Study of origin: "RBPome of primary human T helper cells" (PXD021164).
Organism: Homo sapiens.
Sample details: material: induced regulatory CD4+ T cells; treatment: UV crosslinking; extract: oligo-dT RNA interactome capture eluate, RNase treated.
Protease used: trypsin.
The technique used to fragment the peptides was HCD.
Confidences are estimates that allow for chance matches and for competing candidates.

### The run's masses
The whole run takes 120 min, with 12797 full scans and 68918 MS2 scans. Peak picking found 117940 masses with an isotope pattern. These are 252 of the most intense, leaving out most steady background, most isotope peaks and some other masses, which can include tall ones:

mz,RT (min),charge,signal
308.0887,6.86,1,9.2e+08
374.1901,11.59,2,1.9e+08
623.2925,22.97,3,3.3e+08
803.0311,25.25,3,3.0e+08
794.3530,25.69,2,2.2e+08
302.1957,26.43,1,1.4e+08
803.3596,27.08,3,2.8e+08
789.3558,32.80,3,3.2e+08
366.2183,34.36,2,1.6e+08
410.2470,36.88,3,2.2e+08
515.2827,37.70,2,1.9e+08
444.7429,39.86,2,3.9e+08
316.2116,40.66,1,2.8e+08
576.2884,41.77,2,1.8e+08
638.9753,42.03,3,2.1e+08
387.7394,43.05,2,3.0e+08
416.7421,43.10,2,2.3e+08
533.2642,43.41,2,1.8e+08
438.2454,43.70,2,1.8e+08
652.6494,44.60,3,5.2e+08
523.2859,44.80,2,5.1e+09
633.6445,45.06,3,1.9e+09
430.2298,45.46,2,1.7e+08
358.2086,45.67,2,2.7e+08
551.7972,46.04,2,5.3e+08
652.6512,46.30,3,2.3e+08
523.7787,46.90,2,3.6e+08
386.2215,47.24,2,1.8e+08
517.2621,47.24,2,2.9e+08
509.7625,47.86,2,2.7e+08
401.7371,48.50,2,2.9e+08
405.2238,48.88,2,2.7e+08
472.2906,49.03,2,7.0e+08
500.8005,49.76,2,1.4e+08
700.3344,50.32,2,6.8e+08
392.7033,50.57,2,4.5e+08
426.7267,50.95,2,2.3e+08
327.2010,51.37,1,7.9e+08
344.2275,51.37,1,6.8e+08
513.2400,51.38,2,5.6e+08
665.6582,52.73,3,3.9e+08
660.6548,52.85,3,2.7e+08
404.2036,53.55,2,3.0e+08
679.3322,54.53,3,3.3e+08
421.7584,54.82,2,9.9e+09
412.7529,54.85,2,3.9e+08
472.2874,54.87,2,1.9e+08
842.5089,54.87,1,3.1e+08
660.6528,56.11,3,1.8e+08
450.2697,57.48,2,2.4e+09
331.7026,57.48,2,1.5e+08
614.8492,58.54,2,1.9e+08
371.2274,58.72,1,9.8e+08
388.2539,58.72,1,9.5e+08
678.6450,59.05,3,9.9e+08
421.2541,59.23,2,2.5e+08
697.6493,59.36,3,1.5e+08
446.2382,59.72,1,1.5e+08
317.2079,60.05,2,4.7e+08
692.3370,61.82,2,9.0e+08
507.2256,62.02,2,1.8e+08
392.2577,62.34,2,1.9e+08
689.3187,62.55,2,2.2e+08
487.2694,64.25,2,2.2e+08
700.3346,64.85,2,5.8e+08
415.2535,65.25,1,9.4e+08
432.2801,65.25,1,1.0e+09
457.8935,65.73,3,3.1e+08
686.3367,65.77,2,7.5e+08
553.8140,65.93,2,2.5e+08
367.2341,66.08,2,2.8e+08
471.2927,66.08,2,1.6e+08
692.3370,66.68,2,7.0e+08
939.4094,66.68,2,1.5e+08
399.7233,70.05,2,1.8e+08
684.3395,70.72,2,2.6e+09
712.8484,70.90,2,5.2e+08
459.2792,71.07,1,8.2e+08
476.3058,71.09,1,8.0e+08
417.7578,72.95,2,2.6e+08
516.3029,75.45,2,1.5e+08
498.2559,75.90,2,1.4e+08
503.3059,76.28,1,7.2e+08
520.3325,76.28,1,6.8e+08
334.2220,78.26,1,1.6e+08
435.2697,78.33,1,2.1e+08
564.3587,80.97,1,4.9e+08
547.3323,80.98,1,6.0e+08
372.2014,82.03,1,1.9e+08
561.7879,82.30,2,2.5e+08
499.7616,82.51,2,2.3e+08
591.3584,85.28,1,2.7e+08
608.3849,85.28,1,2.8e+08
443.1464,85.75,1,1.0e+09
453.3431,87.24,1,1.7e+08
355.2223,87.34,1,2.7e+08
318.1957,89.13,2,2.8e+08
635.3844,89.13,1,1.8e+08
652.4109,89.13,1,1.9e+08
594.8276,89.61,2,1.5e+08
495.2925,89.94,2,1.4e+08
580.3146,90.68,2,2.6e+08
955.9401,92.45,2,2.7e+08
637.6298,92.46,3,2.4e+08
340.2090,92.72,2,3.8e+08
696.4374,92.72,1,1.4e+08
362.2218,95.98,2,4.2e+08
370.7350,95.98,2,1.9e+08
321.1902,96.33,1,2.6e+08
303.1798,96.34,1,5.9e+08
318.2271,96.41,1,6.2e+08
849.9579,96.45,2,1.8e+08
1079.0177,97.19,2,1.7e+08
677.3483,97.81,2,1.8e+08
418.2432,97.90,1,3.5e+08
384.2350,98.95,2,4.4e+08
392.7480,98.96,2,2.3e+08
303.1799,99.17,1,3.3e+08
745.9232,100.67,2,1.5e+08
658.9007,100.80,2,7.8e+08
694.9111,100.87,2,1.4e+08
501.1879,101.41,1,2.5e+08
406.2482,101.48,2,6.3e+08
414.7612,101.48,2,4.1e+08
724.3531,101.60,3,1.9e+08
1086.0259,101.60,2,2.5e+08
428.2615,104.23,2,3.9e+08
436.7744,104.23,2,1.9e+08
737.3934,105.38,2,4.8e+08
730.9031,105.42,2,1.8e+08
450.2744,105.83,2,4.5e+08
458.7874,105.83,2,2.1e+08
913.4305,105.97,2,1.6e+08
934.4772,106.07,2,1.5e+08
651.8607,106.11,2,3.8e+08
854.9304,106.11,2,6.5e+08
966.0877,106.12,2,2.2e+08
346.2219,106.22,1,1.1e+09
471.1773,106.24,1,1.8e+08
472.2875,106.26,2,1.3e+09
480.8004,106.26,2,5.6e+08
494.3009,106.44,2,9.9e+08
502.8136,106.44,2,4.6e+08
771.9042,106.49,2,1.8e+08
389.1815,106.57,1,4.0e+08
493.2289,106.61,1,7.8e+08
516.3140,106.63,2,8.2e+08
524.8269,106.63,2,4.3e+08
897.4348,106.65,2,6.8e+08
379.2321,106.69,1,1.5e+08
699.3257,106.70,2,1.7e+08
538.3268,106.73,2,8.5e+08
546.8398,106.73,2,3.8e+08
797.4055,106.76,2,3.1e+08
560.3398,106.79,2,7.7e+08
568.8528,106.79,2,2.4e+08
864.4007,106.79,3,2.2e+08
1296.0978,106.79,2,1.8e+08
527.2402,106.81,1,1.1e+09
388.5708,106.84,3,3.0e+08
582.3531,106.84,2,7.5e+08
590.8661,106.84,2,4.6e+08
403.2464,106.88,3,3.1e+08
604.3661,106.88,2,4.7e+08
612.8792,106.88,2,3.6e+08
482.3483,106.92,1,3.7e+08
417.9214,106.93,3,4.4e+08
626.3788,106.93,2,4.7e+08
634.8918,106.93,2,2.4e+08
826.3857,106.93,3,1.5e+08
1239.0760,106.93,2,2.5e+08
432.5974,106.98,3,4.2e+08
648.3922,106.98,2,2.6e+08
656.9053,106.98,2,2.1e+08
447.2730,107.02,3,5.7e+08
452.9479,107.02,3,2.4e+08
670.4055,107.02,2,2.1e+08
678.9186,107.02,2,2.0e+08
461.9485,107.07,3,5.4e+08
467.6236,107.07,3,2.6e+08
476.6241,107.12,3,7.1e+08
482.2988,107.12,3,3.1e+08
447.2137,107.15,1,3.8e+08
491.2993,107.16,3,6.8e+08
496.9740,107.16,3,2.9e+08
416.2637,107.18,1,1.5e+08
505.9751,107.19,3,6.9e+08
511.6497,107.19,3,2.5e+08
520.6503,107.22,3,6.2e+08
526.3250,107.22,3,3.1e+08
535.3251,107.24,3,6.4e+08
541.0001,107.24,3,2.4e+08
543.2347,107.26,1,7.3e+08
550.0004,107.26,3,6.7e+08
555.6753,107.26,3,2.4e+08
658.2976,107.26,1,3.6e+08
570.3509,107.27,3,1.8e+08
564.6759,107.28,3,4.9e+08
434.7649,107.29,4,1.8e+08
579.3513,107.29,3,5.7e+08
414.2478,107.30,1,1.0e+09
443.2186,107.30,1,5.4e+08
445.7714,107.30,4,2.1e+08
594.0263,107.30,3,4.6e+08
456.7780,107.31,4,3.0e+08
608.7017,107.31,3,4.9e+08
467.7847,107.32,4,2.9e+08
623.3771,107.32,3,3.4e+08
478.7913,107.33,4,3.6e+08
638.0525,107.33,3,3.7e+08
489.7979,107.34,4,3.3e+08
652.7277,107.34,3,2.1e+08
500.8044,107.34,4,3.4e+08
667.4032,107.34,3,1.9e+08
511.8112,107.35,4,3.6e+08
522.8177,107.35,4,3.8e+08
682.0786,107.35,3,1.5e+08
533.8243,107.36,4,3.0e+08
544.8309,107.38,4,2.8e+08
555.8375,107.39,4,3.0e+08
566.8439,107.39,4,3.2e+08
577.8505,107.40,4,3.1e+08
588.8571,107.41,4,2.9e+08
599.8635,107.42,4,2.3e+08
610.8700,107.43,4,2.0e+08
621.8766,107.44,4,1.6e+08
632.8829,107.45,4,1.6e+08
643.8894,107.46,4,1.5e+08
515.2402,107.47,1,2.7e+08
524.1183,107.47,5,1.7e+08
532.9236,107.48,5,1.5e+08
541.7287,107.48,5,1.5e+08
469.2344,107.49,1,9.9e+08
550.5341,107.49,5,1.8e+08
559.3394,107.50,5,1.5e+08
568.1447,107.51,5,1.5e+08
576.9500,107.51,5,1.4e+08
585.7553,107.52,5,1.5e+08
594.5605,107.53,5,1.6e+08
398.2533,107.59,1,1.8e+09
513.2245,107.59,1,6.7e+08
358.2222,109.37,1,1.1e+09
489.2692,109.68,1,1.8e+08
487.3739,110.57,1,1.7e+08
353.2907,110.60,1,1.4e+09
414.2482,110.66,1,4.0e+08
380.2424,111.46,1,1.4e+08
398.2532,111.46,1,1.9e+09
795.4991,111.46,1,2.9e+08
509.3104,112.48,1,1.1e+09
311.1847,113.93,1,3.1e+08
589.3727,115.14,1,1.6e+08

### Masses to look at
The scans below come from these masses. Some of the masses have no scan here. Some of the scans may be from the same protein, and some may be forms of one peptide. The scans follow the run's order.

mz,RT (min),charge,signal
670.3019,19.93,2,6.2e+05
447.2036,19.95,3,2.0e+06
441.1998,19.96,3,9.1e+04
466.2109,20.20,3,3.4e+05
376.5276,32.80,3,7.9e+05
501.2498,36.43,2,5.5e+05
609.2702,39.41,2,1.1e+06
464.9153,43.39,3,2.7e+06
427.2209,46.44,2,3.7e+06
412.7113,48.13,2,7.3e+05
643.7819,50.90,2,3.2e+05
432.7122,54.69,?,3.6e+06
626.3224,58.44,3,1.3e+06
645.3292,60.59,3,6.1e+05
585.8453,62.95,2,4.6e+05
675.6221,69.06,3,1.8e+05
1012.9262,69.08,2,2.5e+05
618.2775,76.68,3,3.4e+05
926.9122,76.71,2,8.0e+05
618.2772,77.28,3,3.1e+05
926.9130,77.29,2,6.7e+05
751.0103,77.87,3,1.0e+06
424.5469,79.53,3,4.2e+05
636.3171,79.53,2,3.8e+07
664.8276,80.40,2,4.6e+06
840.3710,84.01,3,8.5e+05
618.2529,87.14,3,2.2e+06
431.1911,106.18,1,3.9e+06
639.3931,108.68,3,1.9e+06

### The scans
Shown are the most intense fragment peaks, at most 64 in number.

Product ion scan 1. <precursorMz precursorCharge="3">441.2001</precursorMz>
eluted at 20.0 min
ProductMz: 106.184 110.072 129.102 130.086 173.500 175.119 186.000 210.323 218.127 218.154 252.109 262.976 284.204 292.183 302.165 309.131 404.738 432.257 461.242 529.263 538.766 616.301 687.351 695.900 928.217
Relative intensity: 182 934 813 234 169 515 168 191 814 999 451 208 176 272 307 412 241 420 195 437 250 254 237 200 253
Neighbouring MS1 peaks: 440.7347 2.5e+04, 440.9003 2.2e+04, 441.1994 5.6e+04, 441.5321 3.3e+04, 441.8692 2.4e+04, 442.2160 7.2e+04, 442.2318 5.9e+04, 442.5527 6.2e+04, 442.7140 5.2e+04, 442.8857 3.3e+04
Plausible peptides:
  HNGPNDASD[Dehydrated]GTVR (confidence 0.85)
Fragment ions: imm H = 110.07, y1 = 175.12, b2 = 252.11, b3 = 309.13, y4 = 432.26, y6 = 616.30, y7 = 687.35

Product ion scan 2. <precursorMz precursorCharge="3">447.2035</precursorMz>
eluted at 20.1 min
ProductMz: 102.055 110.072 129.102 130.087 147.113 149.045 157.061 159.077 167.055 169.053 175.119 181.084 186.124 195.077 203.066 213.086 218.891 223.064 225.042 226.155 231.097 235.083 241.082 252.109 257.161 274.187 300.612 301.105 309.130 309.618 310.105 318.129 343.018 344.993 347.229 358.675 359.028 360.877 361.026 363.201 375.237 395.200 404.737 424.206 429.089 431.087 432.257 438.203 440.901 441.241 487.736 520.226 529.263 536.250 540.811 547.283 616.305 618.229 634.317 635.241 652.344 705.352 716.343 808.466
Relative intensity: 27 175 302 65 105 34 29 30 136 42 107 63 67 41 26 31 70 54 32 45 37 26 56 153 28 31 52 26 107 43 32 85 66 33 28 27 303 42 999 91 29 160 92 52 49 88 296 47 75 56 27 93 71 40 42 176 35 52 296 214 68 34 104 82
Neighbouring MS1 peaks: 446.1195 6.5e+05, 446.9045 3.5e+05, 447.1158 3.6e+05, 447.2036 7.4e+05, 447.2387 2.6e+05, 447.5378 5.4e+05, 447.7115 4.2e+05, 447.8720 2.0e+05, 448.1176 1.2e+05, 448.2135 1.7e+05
Relative to scan 1, this peptide measures about 18.01 Da heavier. The peaks in common include scan 1's b2, b3, y1 and y4. Shifted by that mass: that scan's y6 to 634.32, y7 to 705.35.
Plausible peptides:
  HNGPNDASDGTVR (confidence 0.99)
Fragment ions: imm H = 110.07, y1 = 175.12, b2-NH3 = 235.08, b2 = 252.11, y2-NH3 = 257.16, y2 = 274.19, b3 = 309.13, b6-NH3++ = 309.62, b6++ = 318.13, y3 = 375.24, y4 = 432.26, b5 = 520.23, y5 = 547.28, y6-H2O = 616.31, b6-NH3 = 618.23, y6 = 634.32, y7 = 705.35

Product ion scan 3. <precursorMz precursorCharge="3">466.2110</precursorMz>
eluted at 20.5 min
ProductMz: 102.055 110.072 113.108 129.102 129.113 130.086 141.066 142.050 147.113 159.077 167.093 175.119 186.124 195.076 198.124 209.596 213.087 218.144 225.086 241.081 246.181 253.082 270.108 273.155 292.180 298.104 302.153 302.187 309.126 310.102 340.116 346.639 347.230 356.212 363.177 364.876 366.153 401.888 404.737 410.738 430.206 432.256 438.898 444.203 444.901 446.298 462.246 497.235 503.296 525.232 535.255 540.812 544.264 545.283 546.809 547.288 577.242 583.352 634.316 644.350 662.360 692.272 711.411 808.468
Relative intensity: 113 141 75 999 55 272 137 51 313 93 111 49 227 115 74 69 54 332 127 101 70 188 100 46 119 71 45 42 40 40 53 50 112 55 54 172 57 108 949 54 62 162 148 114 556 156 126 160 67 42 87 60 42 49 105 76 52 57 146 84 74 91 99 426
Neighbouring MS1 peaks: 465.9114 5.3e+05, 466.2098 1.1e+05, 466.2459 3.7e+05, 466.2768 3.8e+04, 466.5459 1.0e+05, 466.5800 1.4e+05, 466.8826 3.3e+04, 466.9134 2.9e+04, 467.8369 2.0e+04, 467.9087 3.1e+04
Plausible peptides:
  H[Carbamidomethyl]NGPNDASDGTVR (confidence 0.30)
  [Carbamidomethyl]-HNGPNDASDGTVR (confidence 0.10)
Localization is not certain.
Fragment ions for the leading candidate: imm H = 110.07, imm R = 129.11, a1 = 167.09, y1 = 175.12, b2 = 309.13, b6++ = 346.64, b3 = 366.15, y4 = 432.26, y5 = 547.29, b5 = 577.24, y6 = 634.32, b6 = 692.27

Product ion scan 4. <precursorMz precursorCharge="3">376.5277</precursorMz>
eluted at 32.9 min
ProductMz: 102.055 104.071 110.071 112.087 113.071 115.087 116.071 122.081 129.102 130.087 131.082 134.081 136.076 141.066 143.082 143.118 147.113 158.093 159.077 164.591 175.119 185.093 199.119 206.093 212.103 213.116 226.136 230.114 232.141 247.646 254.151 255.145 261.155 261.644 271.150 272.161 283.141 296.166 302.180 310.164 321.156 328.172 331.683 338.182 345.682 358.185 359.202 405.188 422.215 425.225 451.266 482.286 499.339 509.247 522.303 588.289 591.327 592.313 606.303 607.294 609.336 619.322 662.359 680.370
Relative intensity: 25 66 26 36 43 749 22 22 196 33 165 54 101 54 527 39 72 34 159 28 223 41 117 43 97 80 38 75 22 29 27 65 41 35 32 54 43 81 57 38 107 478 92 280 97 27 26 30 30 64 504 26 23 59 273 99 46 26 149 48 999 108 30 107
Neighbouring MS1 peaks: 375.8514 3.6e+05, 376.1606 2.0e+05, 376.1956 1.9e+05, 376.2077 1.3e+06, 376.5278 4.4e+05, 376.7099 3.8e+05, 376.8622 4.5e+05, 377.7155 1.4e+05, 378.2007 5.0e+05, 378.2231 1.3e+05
Plausible peptides:
  NRGPPPSW[Trp->Kynurenin]GR (confidence 0.90)
Fragment ions: imm R-NH3 = 112.09, y1-NH3 = 158.09, b3++ = 164.59, y1 = 175.12, b4++ = 213.12, y2 = 232.14, b5++ = 261.64, b2 = 271.15, b6++ = 310.16, b3 = 328.17, y3-NH3 = 405.19, y3 = 422.22, b4 = 425.23, y4 = 509.25, y5-H2O = 588.29, y5 = 606.30, b6 = 619.32

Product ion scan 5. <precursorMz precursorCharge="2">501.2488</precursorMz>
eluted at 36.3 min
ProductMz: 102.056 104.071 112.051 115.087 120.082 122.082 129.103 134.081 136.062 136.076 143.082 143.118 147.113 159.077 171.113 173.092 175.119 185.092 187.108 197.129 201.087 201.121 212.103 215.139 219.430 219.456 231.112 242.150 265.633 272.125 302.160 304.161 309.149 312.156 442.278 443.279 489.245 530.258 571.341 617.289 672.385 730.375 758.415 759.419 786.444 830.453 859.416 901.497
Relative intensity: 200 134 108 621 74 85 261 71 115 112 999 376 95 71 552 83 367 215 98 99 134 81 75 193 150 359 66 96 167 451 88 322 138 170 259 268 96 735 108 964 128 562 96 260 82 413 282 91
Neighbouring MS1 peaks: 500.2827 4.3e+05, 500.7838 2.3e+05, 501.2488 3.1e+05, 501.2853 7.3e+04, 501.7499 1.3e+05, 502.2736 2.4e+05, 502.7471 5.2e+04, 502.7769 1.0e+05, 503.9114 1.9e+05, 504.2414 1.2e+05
Plausible peptides:
  AAELSPEER (confidence 0.99)
Fragment ions: imm E = 102.06, a2 = 115.09, b2 = 143.08, int(AE-CO) = 173.09, y1 = 175.12, int(SP) = 185.09, int(AE) = 201.09, y4++ = 265.63, b3 = 272.13, y2 = 304.16, y5++ = 309.15, y4 = 530.26, y5 = 617.29, y6 = 730.38, y7 = 859.42

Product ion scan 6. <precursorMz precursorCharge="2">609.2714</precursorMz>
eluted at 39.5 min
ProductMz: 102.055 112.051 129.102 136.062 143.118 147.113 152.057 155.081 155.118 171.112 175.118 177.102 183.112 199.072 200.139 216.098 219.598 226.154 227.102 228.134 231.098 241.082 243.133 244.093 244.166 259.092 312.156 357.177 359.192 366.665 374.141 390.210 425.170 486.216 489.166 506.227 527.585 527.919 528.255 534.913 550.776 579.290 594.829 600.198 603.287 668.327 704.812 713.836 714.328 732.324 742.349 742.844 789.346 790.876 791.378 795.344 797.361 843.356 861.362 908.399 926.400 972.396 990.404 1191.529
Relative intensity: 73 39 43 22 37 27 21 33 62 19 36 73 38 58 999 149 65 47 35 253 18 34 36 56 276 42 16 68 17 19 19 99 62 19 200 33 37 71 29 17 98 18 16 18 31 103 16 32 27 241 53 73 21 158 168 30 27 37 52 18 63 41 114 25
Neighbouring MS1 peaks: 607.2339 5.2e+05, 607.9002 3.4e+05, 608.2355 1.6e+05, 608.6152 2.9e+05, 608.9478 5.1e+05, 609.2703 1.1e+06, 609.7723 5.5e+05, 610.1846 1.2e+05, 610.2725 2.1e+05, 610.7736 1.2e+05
Plausible peptides:
  [Carbamidomethyl]-GLEEPEM[Oxidation]DPK (confidence 0.70)
Fragment ions: imm E = 102.06, y1-H2O = 129.10, y1 = 147.11, a2 = 200.14, y2-H2O = 226.15, int(EP) = 227.10, b2 = 228.13, int(EE-CO) = 231.10, int(EE-H2O) = 241.08, int(LE) = 243.13, y2 = 244.17, int(EE) = 259.09, b3 = 357.18, y3 = 359.19, y6++ = 366.67, int(PEM[Oxidation]) = 374.14, b4 = 486.22, int(PEM[Oxidation]D) = 489.17, y4 = 506.23, y6-CH4SO = 668.33, y6 = 732.32, y7-H2O = 843.36, y7 = 861.36, y8-H2O = 972.40, y8 = 990.40

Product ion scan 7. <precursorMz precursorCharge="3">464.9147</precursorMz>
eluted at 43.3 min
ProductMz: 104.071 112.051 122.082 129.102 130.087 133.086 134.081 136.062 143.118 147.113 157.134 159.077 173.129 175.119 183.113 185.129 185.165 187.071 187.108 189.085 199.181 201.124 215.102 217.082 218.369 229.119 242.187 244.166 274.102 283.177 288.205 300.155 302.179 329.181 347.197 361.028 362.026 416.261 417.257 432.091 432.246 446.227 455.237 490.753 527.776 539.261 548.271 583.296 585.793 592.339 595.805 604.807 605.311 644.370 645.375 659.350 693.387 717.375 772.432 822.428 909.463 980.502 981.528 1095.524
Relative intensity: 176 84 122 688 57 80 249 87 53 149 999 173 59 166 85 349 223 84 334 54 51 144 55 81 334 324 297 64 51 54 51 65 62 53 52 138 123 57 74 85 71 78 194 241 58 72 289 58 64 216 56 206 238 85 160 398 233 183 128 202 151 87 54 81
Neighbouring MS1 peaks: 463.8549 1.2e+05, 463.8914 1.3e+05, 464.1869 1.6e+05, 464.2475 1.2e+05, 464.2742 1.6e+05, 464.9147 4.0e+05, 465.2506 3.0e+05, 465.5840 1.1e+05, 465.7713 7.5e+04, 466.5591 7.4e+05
Plausible peptides:
  ALLDASETTSTRK (confidence 0.99)
Fragment ions: y1-H2O = 129.10, y1-NH3 = 130.09, y1 = 147.11, a2 = 157.13, b2 = 185.13, int(DAS) = 274.10, int(LDA) = 300.16, y6++ = 347.20, y8-H2O++ = 446.23, y8++ = 455.24, y9++ = 490.75, y10-H2O++ = 539.26, y10++ = 548.27, y5 = 592.34, y11-H2O++ = 595.81, y11++ = 604.81, y11++ M+1 = 605.31, y6 = 693.39, y7 = 822.43, y8 = 909.46, y9 = 980.50, y10 = 1095.52

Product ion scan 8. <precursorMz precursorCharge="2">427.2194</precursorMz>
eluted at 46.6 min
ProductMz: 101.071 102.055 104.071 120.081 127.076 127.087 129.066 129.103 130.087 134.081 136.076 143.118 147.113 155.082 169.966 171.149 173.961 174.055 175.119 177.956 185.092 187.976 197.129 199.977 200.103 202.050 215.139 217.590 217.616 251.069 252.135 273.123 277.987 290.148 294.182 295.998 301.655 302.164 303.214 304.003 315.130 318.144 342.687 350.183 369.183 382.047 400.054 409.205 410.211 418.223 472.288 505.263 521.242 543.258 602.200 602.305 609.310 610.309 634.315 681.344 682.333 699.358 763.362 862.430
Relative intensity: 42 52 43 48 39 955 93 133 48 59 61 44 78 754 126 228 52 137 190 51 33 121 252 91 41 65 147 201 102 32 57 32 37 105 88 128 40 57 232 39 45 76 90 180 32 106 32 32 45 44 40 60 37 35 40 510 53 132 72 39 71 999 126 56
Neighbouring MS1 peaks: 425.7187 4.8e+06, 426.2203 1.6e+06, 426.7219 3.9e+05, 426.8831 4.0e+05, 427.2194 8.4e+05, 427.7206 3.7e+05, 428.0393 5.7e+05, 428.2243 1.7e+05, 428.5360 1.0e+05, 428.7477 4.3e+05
Plausible peptides:
  GPPPSWGR (confidence 0.65)
Fragment ions: a2 = 127.09, b2 = 155.08, y1 = 175.12, int(PS) = 185.09, b3 = 252.14, y5++ = 301.66, y6++ = 350.18, y3 = 418.22, y5 = 602.31, y6-H2O = 681.34, y6-NH3 = 682.33, y6 = 699.36

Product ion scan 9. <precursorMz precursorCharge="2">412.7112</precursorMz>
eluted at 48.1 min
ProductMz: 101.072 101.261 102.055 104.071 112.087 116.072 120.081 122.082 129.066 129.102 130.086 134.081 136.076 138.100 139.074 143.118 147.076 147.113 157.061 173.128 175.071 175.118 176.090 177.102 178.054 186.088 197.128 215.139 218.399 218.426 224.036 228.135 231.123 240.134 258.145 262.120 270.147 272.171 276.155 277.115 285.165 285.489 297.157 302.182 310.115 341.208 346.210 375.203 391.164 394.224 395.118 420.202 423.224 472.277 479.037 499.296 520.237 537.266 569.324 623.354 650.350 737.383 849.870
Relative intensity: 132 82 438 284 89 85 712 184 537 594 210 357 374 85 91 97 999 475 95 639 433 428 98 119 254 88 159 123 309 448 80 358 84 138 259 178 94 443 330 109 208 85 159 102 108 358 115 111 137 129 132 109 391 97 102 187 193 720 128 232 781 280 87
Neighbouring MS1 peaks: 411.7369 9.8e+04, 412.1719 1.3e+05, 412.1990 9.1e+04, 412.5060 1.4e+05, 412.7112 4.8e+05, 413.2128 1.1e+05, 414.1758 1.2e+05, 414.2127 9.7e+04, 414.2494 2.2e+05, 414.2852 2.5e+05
Plausible peptides:
  SSLNFEK (confidence 0.99)
Fragment ions: imm E = 102.06, imm F = 120.08, y1-H2O = 129.10, y1-NH3 = 130.09, a2 = 147.08, y1 = 147.11, b2-H2O = 157.06, b2 = 175.07, y2-H2O = 258.15, b3-H2O = 270.15, y2 = 276.16, int(LNF) = 375.20, int(NFE) = 391.16, y3 = 423.22, y4-NH3 = 520.24, y4 = 537.27, y5 = 650.35, y6 = 737.38

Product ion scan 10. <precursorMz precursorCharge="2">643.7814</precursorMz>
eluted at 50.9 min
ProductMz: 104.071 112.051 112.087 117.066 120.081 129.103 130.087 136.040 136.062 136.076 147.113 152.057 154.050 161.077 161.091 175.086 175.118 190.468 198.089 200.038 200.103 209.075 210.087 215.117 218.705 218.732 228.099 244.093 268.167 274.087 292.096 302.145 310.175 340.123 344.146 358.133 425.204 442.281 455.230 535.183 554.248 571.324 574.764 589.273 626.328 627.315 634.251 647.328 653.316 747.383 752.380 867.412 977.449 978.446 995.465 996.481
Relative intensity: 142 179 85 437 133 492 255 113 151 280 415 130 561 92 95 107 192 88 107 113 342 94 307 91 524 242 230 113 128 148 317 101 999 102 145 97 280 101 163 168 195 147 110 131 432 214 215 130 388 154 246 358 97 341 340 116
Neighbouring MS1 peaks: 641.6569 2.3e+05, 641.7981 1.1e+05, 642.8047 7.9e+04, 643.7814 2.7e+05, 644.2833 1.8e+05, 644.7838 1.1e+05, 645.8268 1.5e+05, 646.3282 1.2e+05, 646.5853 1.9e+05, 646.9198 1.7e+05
Plausible peptides:
  [Carbamidomethyl]-SM[Oxidation]QDVVEDYK (confidence 0.90)
Fragment ions: a1 = 117.07, y1-H2O = 129.10, y1-NH3 = 130.09, imm Y = 136.08, y1 = 147.11, b2-CH4SO = 228.10, int(QD) = 244.09, b2-H2O = 274.09, b2 = 292.10, y2 = 310.18, int(VED) = 344.15, y3 = 425.20, b4 = 535.18, y4 = 554.25, b5 = 634.25, y5 = 653.32, y6 = 752.38, y7 = 867.41, y8-NH3 = 978.45, y8 = 995.47

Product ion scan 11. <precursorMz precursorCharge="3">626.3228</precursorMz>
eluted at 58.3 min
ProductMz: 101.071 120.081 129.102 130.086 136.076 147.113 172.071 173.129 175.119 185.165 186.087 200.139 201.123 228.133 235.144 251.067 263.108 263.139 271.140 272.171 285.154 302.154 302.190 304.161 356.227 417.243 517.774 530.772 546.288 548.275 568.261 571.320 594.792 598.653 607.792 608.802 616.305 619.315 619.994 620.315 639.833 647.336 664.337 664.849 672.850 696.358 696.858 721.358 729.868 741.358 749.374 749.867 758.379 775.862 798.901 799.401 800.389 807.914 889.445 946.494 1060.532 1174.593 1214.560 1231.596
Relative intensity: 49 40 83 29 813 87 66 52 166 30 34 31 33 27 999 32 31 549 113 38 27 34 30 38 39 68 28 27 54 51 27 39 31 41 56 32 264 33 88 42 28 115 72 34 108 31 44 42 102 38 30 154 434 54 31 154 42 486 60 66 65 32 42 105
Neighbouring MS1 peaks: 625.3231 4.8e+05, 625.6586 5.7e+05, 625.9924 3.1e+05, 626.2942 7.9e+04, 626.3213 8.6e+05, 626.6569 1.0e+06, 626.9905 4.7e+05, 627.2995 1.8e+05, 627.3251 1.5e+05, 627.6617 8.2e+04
Plausible peptides:
  VYVGNLGNNGNKTELER (confidence 0.99)
Fragment ions: imm Y = 136.08, int(GN) = 172.07, y1 = 175.12, int(NL-CO) = 200.14, int(NL) = 228.13, a2 = 235.14, b2 = 263.14, int(VGN) = 271.14, int(GNL) = 285.15, y2 = 304.16, y3 = 417.24, y9++ = 530.77, y4 = 546.29, y11-NH3++ = 607.79, y11++ = 616.31, p-H2O+++ = 620.32, y5 = 647.34, y12-NH3++ = 664.34, y12++ = 672.85, y13-NH3++ = 721.36, y13++ = 729.87, y14-H2O++ = 749.37, y14-NH3++ = 749.87, y14++ = 758.38, y15-H2O++ = 798.90, b8-NH3 = 800.39, y15++ = 807.91, y16++ = 889.45, y8 = 946.49, y9 = 1060.53, y11 = 1231.60

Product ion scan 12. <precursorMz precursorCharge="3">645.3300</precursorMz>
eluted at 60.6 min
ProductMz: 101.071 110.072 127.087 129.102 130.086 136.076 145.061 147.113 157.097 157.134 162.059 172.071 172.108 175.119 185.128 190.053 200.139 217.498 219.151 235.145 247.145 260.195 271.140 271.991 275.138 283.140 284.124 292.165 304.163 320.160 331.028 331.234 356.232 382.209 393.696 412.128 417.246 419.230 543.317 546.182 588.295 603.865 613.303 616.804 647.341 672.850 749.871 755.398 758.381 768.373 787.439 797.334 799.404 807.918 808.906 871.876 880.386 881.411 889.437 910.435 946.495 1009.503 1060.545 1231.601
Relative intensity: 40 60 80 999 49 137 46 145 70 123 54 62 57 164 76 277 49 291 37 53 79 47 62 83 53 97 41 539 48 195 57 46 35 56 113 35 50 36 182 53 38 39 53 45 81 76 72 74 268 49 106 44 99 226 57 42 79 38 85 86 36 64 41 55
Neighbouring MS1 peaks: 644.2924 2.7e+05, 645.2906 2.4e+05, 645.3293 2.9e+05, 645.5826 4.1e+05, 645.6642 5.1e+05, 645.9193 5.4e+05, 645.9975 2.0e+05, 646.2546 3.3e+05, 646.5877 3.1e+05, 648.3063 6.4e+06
Relative to scan 11, this peptide measures about 57.02 Da heavier. Recurring here: scan 11's y5, y8, y9, y11, y12++, y14++, y15++ and y16++. Shifted by that mass: scan 11's b2 to 320.16.
Plausible peptides:
  [Carbamidomethyl]-VYVGNLGNNGNKTELER (confidence 0.85)
Fragment ions: a1 = 129.10, imm Y = 136.08, b1 = 157.10, int(GN) = 172.07, y1 = 175.12, int(VGN) = 271.14, a2 = 292.17, y2 = 304.16, b2 = 320.16, y3 = 417.25, b3 = 419.23, y5 = 647.34, y12++ = 672.85, y14-NH3++ = 749.87, y14++ = 758.38, y15-NH3++ = 799.40, y15++ = 807.92, y16++ = 889.44, y8 = 946.50, y9 = 1060.55, y11 = 1231.60

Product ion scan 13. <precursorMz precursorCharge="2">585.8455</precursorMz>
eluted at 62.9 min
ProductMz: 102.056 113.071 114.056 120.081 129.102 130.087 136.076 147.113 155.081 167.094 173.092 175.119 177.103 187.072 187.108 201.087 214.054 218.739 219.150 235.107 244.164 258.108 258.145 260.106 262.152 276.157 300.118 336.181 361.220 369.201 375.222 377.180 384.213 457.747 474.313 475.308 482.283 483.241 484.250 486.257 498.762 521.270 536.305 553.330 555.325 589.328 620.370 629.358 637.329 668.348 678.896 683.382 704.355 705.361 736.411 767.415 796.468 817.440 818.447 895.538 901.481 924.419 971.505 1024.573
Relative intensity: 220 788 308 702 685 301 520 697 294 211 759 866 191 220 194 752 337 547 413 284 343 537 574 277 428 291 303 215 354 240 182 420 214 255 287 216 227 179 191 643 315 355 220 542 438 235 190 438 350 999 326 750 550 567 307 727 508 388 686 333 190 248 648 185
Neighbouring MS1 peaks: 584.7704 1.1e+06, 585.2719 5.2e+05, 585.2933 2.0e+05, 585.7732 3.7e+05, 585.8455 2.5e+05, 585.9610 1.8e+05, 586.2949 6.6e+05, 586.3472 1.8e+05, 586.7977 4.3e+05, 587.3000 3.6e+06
Plausible peptides:
  [Carbamidomethyl]-RLLDQIVEK (confidence 0.45)
  RLLD[Carbamidomethyl]QIVEK (confidence 0.25)
Localization is not certain.
Fragment ions for the leading candidate: imm E = 102.06, y1-H2O = 129.10, y1-NH3 = 130.09, y1 = 147.11, y2-H2O = 258.15, y2 = 276.16, y3 = 375.22, b4 = 555.33, b5 = 683.38, b6 = 796.47, b7 = 895.54, b8 = 1024.57

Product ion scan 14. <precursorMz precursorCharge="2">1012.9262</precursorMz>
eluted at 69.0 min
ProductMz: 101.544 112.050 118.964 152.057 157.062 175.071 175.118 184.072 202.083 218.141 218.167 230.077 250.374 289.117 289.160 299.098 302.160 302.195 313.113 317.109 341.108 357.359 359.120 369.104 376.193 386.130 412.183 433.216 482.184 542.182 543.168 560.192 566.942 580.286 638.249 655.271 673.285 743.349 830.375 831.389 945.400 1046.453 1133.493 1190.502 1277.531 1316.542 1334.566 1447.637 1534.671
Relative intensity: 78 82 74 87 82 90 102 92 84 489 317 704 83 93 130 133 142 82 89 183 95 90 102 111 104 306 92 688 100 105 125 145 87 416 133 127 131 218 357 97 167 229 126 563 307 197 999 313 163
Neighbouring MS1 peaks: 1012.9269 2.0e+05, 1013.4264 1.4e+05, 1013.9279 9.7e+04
Plausible peptides:
  NDSSSSLGSGSTDSYFGSNR (confidence 0.99)
Fragment ions: int(SS-H2O) = 157.06, int(SS) = 175.07, y1 = 175.12, a2 = 202.08, b2 = 230.08, a3 = 289.12, y2 = 289.16, b3-H2O = 299.10, b3 = 317.11, y3 = 376.19, b4-H2O = 386.13, y4 = 433.22, b6-H2O = 560.19, y5 = 580.29, b7-H2O = 673.29, y6 = 743.35, y7 = 830.38, y8 = 945.40, y9 = 1046.45, y10 = 1133.49, y11 = 1190.50, y12 = 1277.53, y13-H2O = 1316.54, y13 = 1334.57, y14 = 1447.64, y15 = 1534.67

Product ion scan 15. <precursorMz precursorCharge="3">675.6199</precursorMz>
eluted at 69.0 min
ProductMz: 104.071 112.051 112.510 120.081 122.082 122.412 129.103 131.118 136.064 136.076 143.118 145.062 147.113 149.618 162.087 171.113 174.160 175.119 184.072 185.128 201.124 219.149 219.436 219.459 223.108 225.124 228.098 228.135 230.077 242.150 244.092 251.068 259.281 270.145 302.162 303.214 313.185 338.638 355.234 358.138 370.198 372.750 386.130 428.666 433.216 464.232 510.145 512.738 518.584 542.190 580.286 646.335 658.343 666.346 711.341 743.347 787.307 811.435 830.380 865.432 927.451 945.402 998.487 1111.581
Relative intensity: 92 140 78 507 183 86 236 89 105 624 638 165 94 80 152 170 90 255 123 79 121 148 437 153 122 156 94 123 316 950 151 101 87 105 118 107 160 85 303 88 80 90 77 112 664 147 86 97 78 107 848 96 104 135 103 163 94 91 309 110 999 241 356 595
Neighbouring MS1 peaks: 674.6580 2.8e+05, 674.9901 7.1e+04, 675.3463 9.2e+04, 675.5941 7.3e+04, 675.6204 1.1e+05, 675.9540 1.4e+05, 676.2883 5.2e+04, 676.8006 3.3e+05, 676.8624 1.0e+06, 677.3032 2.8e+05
The same neutral mass as scan 14, in a different charge state and at about the same time. The peaks in common include scan 14's b2, y1, y4, y5, y6, y7 and y8.
Plausible peptides:
  NDSSSSLGSGSTDSYFGSNR (confidence 0.90)
Fragment ions: imm F = 120.08, imm Y = 136.08, y1 = 175.12, b2 = 230.08, b4-H2O = 386.13, y4 = 433.22, y5 = 580.29, y6 = 743.35, y7 = 830.38, y8 = 945.40

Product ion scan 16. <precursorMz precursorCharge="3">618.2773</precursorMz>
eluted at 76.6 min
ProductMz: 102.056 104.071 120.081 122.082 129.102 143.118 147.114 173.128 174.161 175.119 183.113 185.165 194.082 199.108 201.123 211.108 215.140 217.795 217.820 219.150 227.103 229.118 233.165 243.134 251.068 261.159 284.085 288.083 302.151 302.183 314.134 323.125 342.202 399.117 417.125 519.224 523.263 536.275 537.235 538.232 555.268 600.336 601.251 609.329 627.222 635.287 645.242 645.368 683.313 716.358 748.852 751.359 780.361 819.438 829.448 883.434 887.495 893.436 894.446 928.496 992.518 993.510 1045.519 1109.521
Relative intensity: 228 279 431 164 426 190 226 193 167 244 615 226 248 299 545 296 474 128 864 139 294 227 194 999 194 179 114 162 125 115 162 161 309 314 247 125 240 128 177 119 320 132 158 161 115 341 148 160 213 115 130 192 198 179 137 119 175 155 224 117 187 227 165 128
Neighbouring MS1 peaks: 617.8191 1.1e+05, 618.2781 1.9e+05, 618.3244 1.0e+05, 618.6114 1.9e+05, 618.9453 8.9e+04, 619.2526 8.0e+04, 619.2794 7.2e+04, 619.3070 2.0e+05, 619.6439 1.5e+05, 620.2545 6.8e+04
Plausible peptides:
  EVEGDDVPESIM[Oxidation]LEM[Oxidation]K (confidence 0.90)
Fragment ions: a1 = 102.06, y1-H2O = 129.10, y1 = 147.11, a2 = 201.12, b2-H2O = 211.11, b2 = 229.12, y4 = 536.28, y9++ = 555.27, b6-H2O = 627.22, b6 = 645.24, y5 = 683.31, y7-CH4SO = 819.44, y7 = 883.43, y9 = 1109.52

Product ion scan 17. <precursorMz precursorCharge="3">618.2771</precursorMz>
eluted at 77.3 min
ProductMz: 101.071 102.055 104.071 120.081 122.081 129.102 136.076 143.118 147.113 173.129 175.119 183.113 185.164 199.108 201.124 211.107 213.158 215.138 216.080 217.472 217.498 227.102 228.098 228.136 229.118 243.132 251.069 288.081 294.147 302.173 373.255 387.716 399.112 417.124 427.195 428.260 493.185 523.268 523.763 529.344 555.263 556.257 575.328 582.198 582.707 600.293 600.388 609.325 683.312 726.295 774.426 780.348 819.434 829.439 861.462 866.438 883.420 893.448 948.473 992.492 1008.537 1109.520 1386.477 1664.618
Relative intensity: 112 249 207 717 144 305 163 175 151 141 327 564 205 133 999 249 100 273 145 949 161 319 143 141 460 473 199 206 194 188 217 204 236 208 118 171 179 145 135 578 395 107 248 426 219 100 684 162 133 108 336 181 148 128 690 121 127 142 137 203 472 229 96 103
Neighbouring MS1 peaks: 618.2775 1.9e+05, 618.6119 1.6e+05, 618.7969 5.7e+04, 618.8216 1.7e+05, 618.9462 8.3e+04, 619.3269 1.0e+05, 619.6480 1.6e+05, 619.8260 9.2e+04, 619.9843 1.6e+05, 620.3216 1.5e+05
Same precursor as scan 16. Recurring here: scan 16's b2, y1, y5, y7, y9 and y9++.
Plausible peptides:
  EVEGDDVPESIM[Oxidation]LEM[Oxidation]K (confidence 0.90)
Fragment ions: a1 = 102.06, y1-H2O = 129.10, y1 = 147.11, a2 = 201.12, b2-H2O = 211.11, b2 = 229.12, y2 = 294.15, y9-CH4SO++ = 523.27, y9++ = 555.26, y5 = 683.31, b7-H2O = 726.30, y7 = 883.42, y8-CH4SO = 948.47, y9 = 1109.52

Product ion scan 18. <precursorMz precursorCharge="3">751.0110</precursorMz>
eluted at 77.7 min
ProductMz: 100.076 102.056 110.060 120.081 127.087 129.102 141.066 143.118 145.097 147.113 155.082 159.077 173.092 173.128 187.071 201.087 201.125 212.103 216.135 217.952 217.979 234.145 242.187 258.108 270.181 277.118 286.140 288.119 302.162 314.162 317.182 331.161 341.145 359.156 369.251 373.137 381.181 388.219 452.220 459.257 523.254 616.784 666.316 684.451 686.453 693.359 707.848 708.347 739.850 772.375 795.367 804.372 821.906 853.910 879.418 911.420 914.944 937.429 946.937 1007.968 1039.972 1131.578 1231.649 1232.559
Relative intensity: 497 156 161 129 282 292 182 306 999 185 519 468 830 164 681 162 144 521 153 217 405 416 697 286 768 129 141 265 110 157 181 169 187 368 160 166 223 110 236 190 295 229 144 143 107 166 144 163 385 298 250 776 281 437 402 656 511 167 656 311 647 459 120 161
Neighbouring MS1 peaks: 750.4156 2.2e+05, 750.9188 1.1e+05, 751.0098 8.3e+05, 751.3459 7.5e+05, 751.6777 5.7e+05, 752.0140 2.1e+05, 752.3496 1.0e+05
Plausible peptides:
  ATGEADVEFVTH[Carbamidomethyl]EDAVAAM[Oxidation]SK (confidence 0.70)
Fragment ions: imm E = 102.06, imm F = 120.08, y1-H2O = 129.10, int(TG-H2O) = 141.07, a2 = 145.10, y1 = 147.11, b2-H2O = 155.08, int(TG) = 159.08, b2 = 173.09, int(VT-CO) = 173.13, int(GE) = 187.07, int(EA) = 201.09, int(VT) = 201.13, b3-H2O = 212.10, y2-H2O = 216.14, y2 = 234.15, int(GEA) = 258.11, int(EF) = 277.12, int(ADV) = 286.14, int(TGE) = 288.12, y3-CH4SO = 317.18, a4 = 331.16, b4-H2O = 341.15, b4 = 359.16, int(GEAD) = 373.14, y3 = 381.18, y4-CH4SO = 388.22, y4 = 452.22, y5-CH4SO = 459.26, y5 = 523.25, y11++ = 616.78, y12++ = 666.32, y7 = 693.36, y13-CH4SO++ = 707.85, y13-CH4SO++ M+1 = 708.35, y13++ = 739.85, y14-CH4SO++ = 772.38, y14-H2O++ = 795.37, y14++ = 804.37, y15-CH4SO++ = 821.91, y15++ = 853.91, y16-CH4SO++ = 879.42, y16++ = 911.42, y17-CH4SO++ = 914.94, y9 = 937.43, y17++ = 946.94, y19-CH4SO++ = 1007.97, y19++ = 1039.97, y11 = 1232.56

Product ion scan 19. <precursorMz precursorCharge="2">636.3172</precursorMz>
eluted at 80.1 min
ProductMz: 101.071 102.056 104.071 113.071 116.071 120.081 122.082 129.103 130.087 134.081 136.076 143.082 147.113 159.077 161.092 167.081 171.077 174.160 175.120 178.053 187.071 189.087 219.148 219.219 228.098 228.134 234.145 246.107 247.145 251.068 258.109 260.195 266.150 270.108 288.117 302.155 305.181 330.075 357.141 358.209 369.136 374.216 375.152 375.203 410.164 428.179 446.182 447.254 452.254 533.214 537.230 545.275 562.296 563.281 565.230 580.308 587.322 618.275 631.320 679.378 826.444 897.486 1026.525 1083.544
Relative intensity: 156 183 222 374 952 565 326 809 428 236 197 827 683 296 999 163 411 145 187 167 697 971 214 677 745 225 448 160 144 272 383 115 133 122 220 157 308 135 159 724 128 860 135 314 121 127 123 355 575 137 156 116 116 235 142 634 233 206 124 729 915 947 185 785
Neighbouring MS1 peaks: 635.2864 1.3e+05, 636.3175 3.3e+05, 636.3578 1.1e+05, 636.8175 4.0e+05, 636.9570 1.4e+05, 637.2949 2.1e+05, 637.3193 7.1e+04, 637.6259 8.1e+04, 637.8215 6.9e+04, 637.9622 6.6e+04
Plausible peptides:
  STGEAFVQFASK (confidence 0.99)
Fragment ions: imm Q = 101.07, imm E = 102.06, imm F = 120.08, y1-H2O = 129.10, y1-NH3 = 130.09, y1 = 147.11, int(TG) = 159.08, a2 = 161.09, b2-H2O = 171.08, int(GE) = 187.07, b2 = 189.09, int(FV-CO) = 219.15, b3-H2O = 228.10, int(VQ) = 228.13, y2 = 234.15, b3 = 246.11, int(FV) = 247.15, int(GEA) = 258.11, int(TGE-H2O) = 270.11, int(TGE) = 288.12, y3 = 305.18, b4-H2O = 357.14, b4 = 375.15, int(FVQ) = 375.20, b5-H2O = 428.18, y4 = 452.25, y5-H2O = 562.30, y5-NH3 = 563.28, y5 = 580.31, y6 = 679.38, y7 = 826.44, y8 = 897.49, y9 = 1026.53, y10 = 1083.54

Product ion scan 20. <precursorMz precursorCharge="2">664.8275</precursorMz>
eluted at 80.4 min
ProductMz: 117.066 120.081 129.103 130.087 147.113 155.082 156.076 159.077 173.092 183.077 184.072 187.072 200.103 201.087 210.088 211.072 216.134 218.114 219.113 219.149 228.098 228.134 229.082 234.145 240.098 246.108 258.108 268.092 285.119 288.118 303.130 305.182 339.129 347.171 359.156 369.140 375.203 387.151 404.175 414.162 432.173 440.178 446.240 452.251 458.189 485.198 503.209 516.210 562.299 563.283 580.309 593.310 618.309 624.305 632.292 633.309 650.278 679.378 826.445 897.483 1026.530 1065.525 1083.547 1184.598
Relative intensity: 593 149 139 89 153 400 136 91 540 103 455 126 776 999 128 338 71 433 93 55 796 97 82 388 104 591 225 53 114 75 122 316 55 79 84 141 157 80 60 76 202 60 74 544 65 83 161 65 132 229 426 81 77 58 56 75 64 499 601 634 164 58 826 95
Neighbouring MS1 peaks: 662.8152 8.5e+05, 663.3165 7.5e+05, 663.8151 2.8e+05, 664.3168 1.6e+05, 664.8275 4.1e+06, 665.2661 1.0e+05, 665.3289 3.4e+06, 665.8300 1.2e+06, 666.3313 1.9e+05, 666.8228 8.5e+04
Relative to scan 19, this peptide measures about 57.02 Da heavier. The peaks in common include that scan's y3, y4, y5, y6, y7, y8, y9 and y10. Shifted by that mass: that scan's b2 to 246.11, b3 to 303.13, b4 to 432.17.
Plausible peptides:
  [Carbamidomethyl]-STGEAFVQFASK (confidence 0.85)
Fragment ions: a1 = 117.07, imm F = 120.08, y1-H2O = 129.10, y1-NH3 = 130.09, y1 = 147.11, int(TG) = 159.08, int(EA-CO) = 173.09, int(EA-H2O) = 183.08, int(GE) = 187.07, int(EA) = 201.09, y2-H2O = 216.13, a2 = 218.11, int(AF) = 219.11, b2-H2O = 228.10, int(VQ) = 228.13, y2 = 234.15, int(GEA-H2O) = 240.10, b2 = 246.11, int(GEA) = 258.11, b3-H2O = 285.12, int(TGE) = 288.12, b3 = 303.13, y3 = 305.18, int(QFA) = 347.17, int(TGEA) = 359.16, int(FVQ) = 375.20, a4 = 404.18, b4-H2O = 414.16, b4 = 432.17, int(AFVQ) = 446.24, y4 = 452.25, b5-H2O = 485.20, b5 = 503.21, y5-H2O = 562.30, y5-NH3 = 563.28, y5 = 580.31, b6 = 650.28, y6 = 679.38, y7 = 826.45, y8 = 897.48, y9 = 1026.53, y10 = 1083.55, y11 = 1184.60

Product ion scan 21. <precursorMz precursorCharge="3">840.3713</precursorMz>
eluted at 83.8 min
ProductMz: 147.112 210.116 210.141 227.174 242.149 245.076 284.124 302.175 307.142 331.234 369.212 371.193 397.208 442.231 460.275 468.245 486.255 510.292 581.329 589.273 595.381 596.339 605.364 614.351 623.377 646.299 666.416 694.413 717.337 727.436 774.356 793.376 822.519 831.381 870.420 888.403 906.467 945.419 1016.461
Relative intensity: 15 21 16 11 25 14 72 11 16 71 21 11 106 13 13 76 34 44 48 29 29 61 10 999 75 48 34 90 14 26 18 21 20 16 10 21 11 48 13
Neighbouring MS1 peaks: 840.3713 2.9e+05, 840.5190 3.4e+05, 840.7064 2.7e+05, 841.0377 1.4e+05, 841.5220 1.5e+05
Plausible peptides:
  LQEALDAEM[Oxidation]LEDEAGGGGAGPGGAC[Carbamidomethyl]K (confidence 0.90)
Fragment ions: y1 = 147.11, b2 = 242.15, y2 = 307.14, b3 = 371.19, b4 = 442.23, y6 = 589.27, y7 = 646.30, y8 = 717.34, y9 = 774.36, y10 = 831.38, b8 = 870.42, y11 = 888.40, y12 = 945.42, y13 = 1016.46

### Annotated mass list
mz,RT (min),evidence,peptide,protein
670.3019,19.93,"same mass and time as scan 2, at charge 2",HNGPNDASDGTVR,HNRNPH3
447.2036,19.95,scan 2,HNGPNDASDGTVR,HNRNPH3
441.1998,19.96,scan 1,HNGPNDASD[Dehydrated]GTVR,HNRNPH3
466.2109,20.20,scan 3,H[Carbamidomethyl]NGPNDASDGTVR (only a guess),"HNRNPH3, if the peptide is right"
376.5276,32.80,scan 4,NRGPPPSW[Trp->Kynurenin]GR,SRSF3
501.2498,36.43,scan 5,AAELSPEER,MEX3C
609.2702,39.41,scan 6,[Carbamidomethyl]-GLEEPEM[Oxidation]DPK (uncertain),"HNRNPUL2, if the peptide is right"
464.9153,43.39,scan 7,ALLDASETTSTRK,TRIM25
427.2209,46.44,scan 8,GPPPSWGR (uncertain),"SRSF3, if the peptide is right"
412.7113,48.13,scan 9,SSLNFEK,GPBP1
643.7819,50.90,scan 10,[Carbamidomethyl]-SM[Oxidation]QDVVEDYK,"KRT77 (or a close relative), a contaminant"
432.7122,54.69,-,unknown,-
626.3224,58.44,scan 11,VYVGNLGNNGNKTELER,SRSF3
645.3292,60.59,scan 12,[Carbamidomethyl]-VYVGNLGNNGNKTELER,SRSF3
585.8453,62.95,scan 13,[Carbamidomethyl]-RLLDQIVEK (only a guess),"FUBP1, if the peptide is right"
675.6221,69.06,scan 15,NDSSSSLGSGSTDSYFGSNR,MEX3C
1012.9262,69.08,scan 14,NDSSSSLGSGSTDSYFGSNR,MEX3C
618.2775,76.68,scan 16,EVEGDDVPESIM[Oxidation]LEM[Oxidation]K,HNRNPUL2
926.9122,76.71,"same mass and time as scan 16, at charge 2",EVEGDDVPESIM[Oxidation]LEM[Oxidation]K,HNRNPUL2
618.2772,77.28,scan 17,EVEGDDVPESIM[Oxidation]LEM[Oxidation]K,HNRNPUL2
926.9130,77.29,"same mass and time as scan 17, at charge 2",EVEGDDVPESIM[Oxidation]LEM[Oxidation]K,HNRNPUL2
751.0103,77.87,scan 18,ATGEADVEFVTH[Carbamidomethyl]EDAVAAM[Oxidation]SK (uncertain),"HNRNPH3, if the peptide is right"
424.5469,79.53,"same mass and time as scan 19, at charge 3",STGEAFVQFASK,HNRNPH3
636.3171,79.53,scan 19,STGEAFVQFASK,HNRNPH3
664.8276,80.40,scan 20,[Carbamidomethyl]-STGEAFVQFASK,HNRNPH3
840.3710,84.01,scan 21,LQEALDAEM[Oxidation]LEDEAGGGGAGPGGAC[Carbamidomethyl]K,HNRNPUL2
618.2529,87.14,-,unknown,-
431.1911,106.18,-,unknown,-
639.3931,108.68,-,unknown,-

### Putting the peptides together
- Scans 1, 2, 19 and 20: 2 peptides of Heterogeneous nuclear ribonucleoprotein H3 (HNRNPH3, P31942). These scans cover residues 7-19 and 56-67 of its 346 residues. Scans 3 and 18 may belong here too.
- Scans 4, 11 and 12: 2 peptides of Serine/arginine-rich splicing factor 3 (SRSF3, P84103). These scans cover residues 12-28 and 89-98 of its 164 residues. Scan 8 may belong here too.
- Scans 5, 14 and 15: 2 peptides of RNA-binding E3 ubiquitin-protein ligase MEX3C (MEX3C, Q5U5Q3). These scans cover residues 84-92 and 444-463 of its 659 residues.
- Scans 16, 17 and 21: 2 peptides of Heterogeneous nuclear ribonucleoprotein U-like protein 2 (HNRNPUL2, Q1KMD3). These scans cover residues 33-58 and 578-593 of its 747 residues. Scan 6 may belong here too.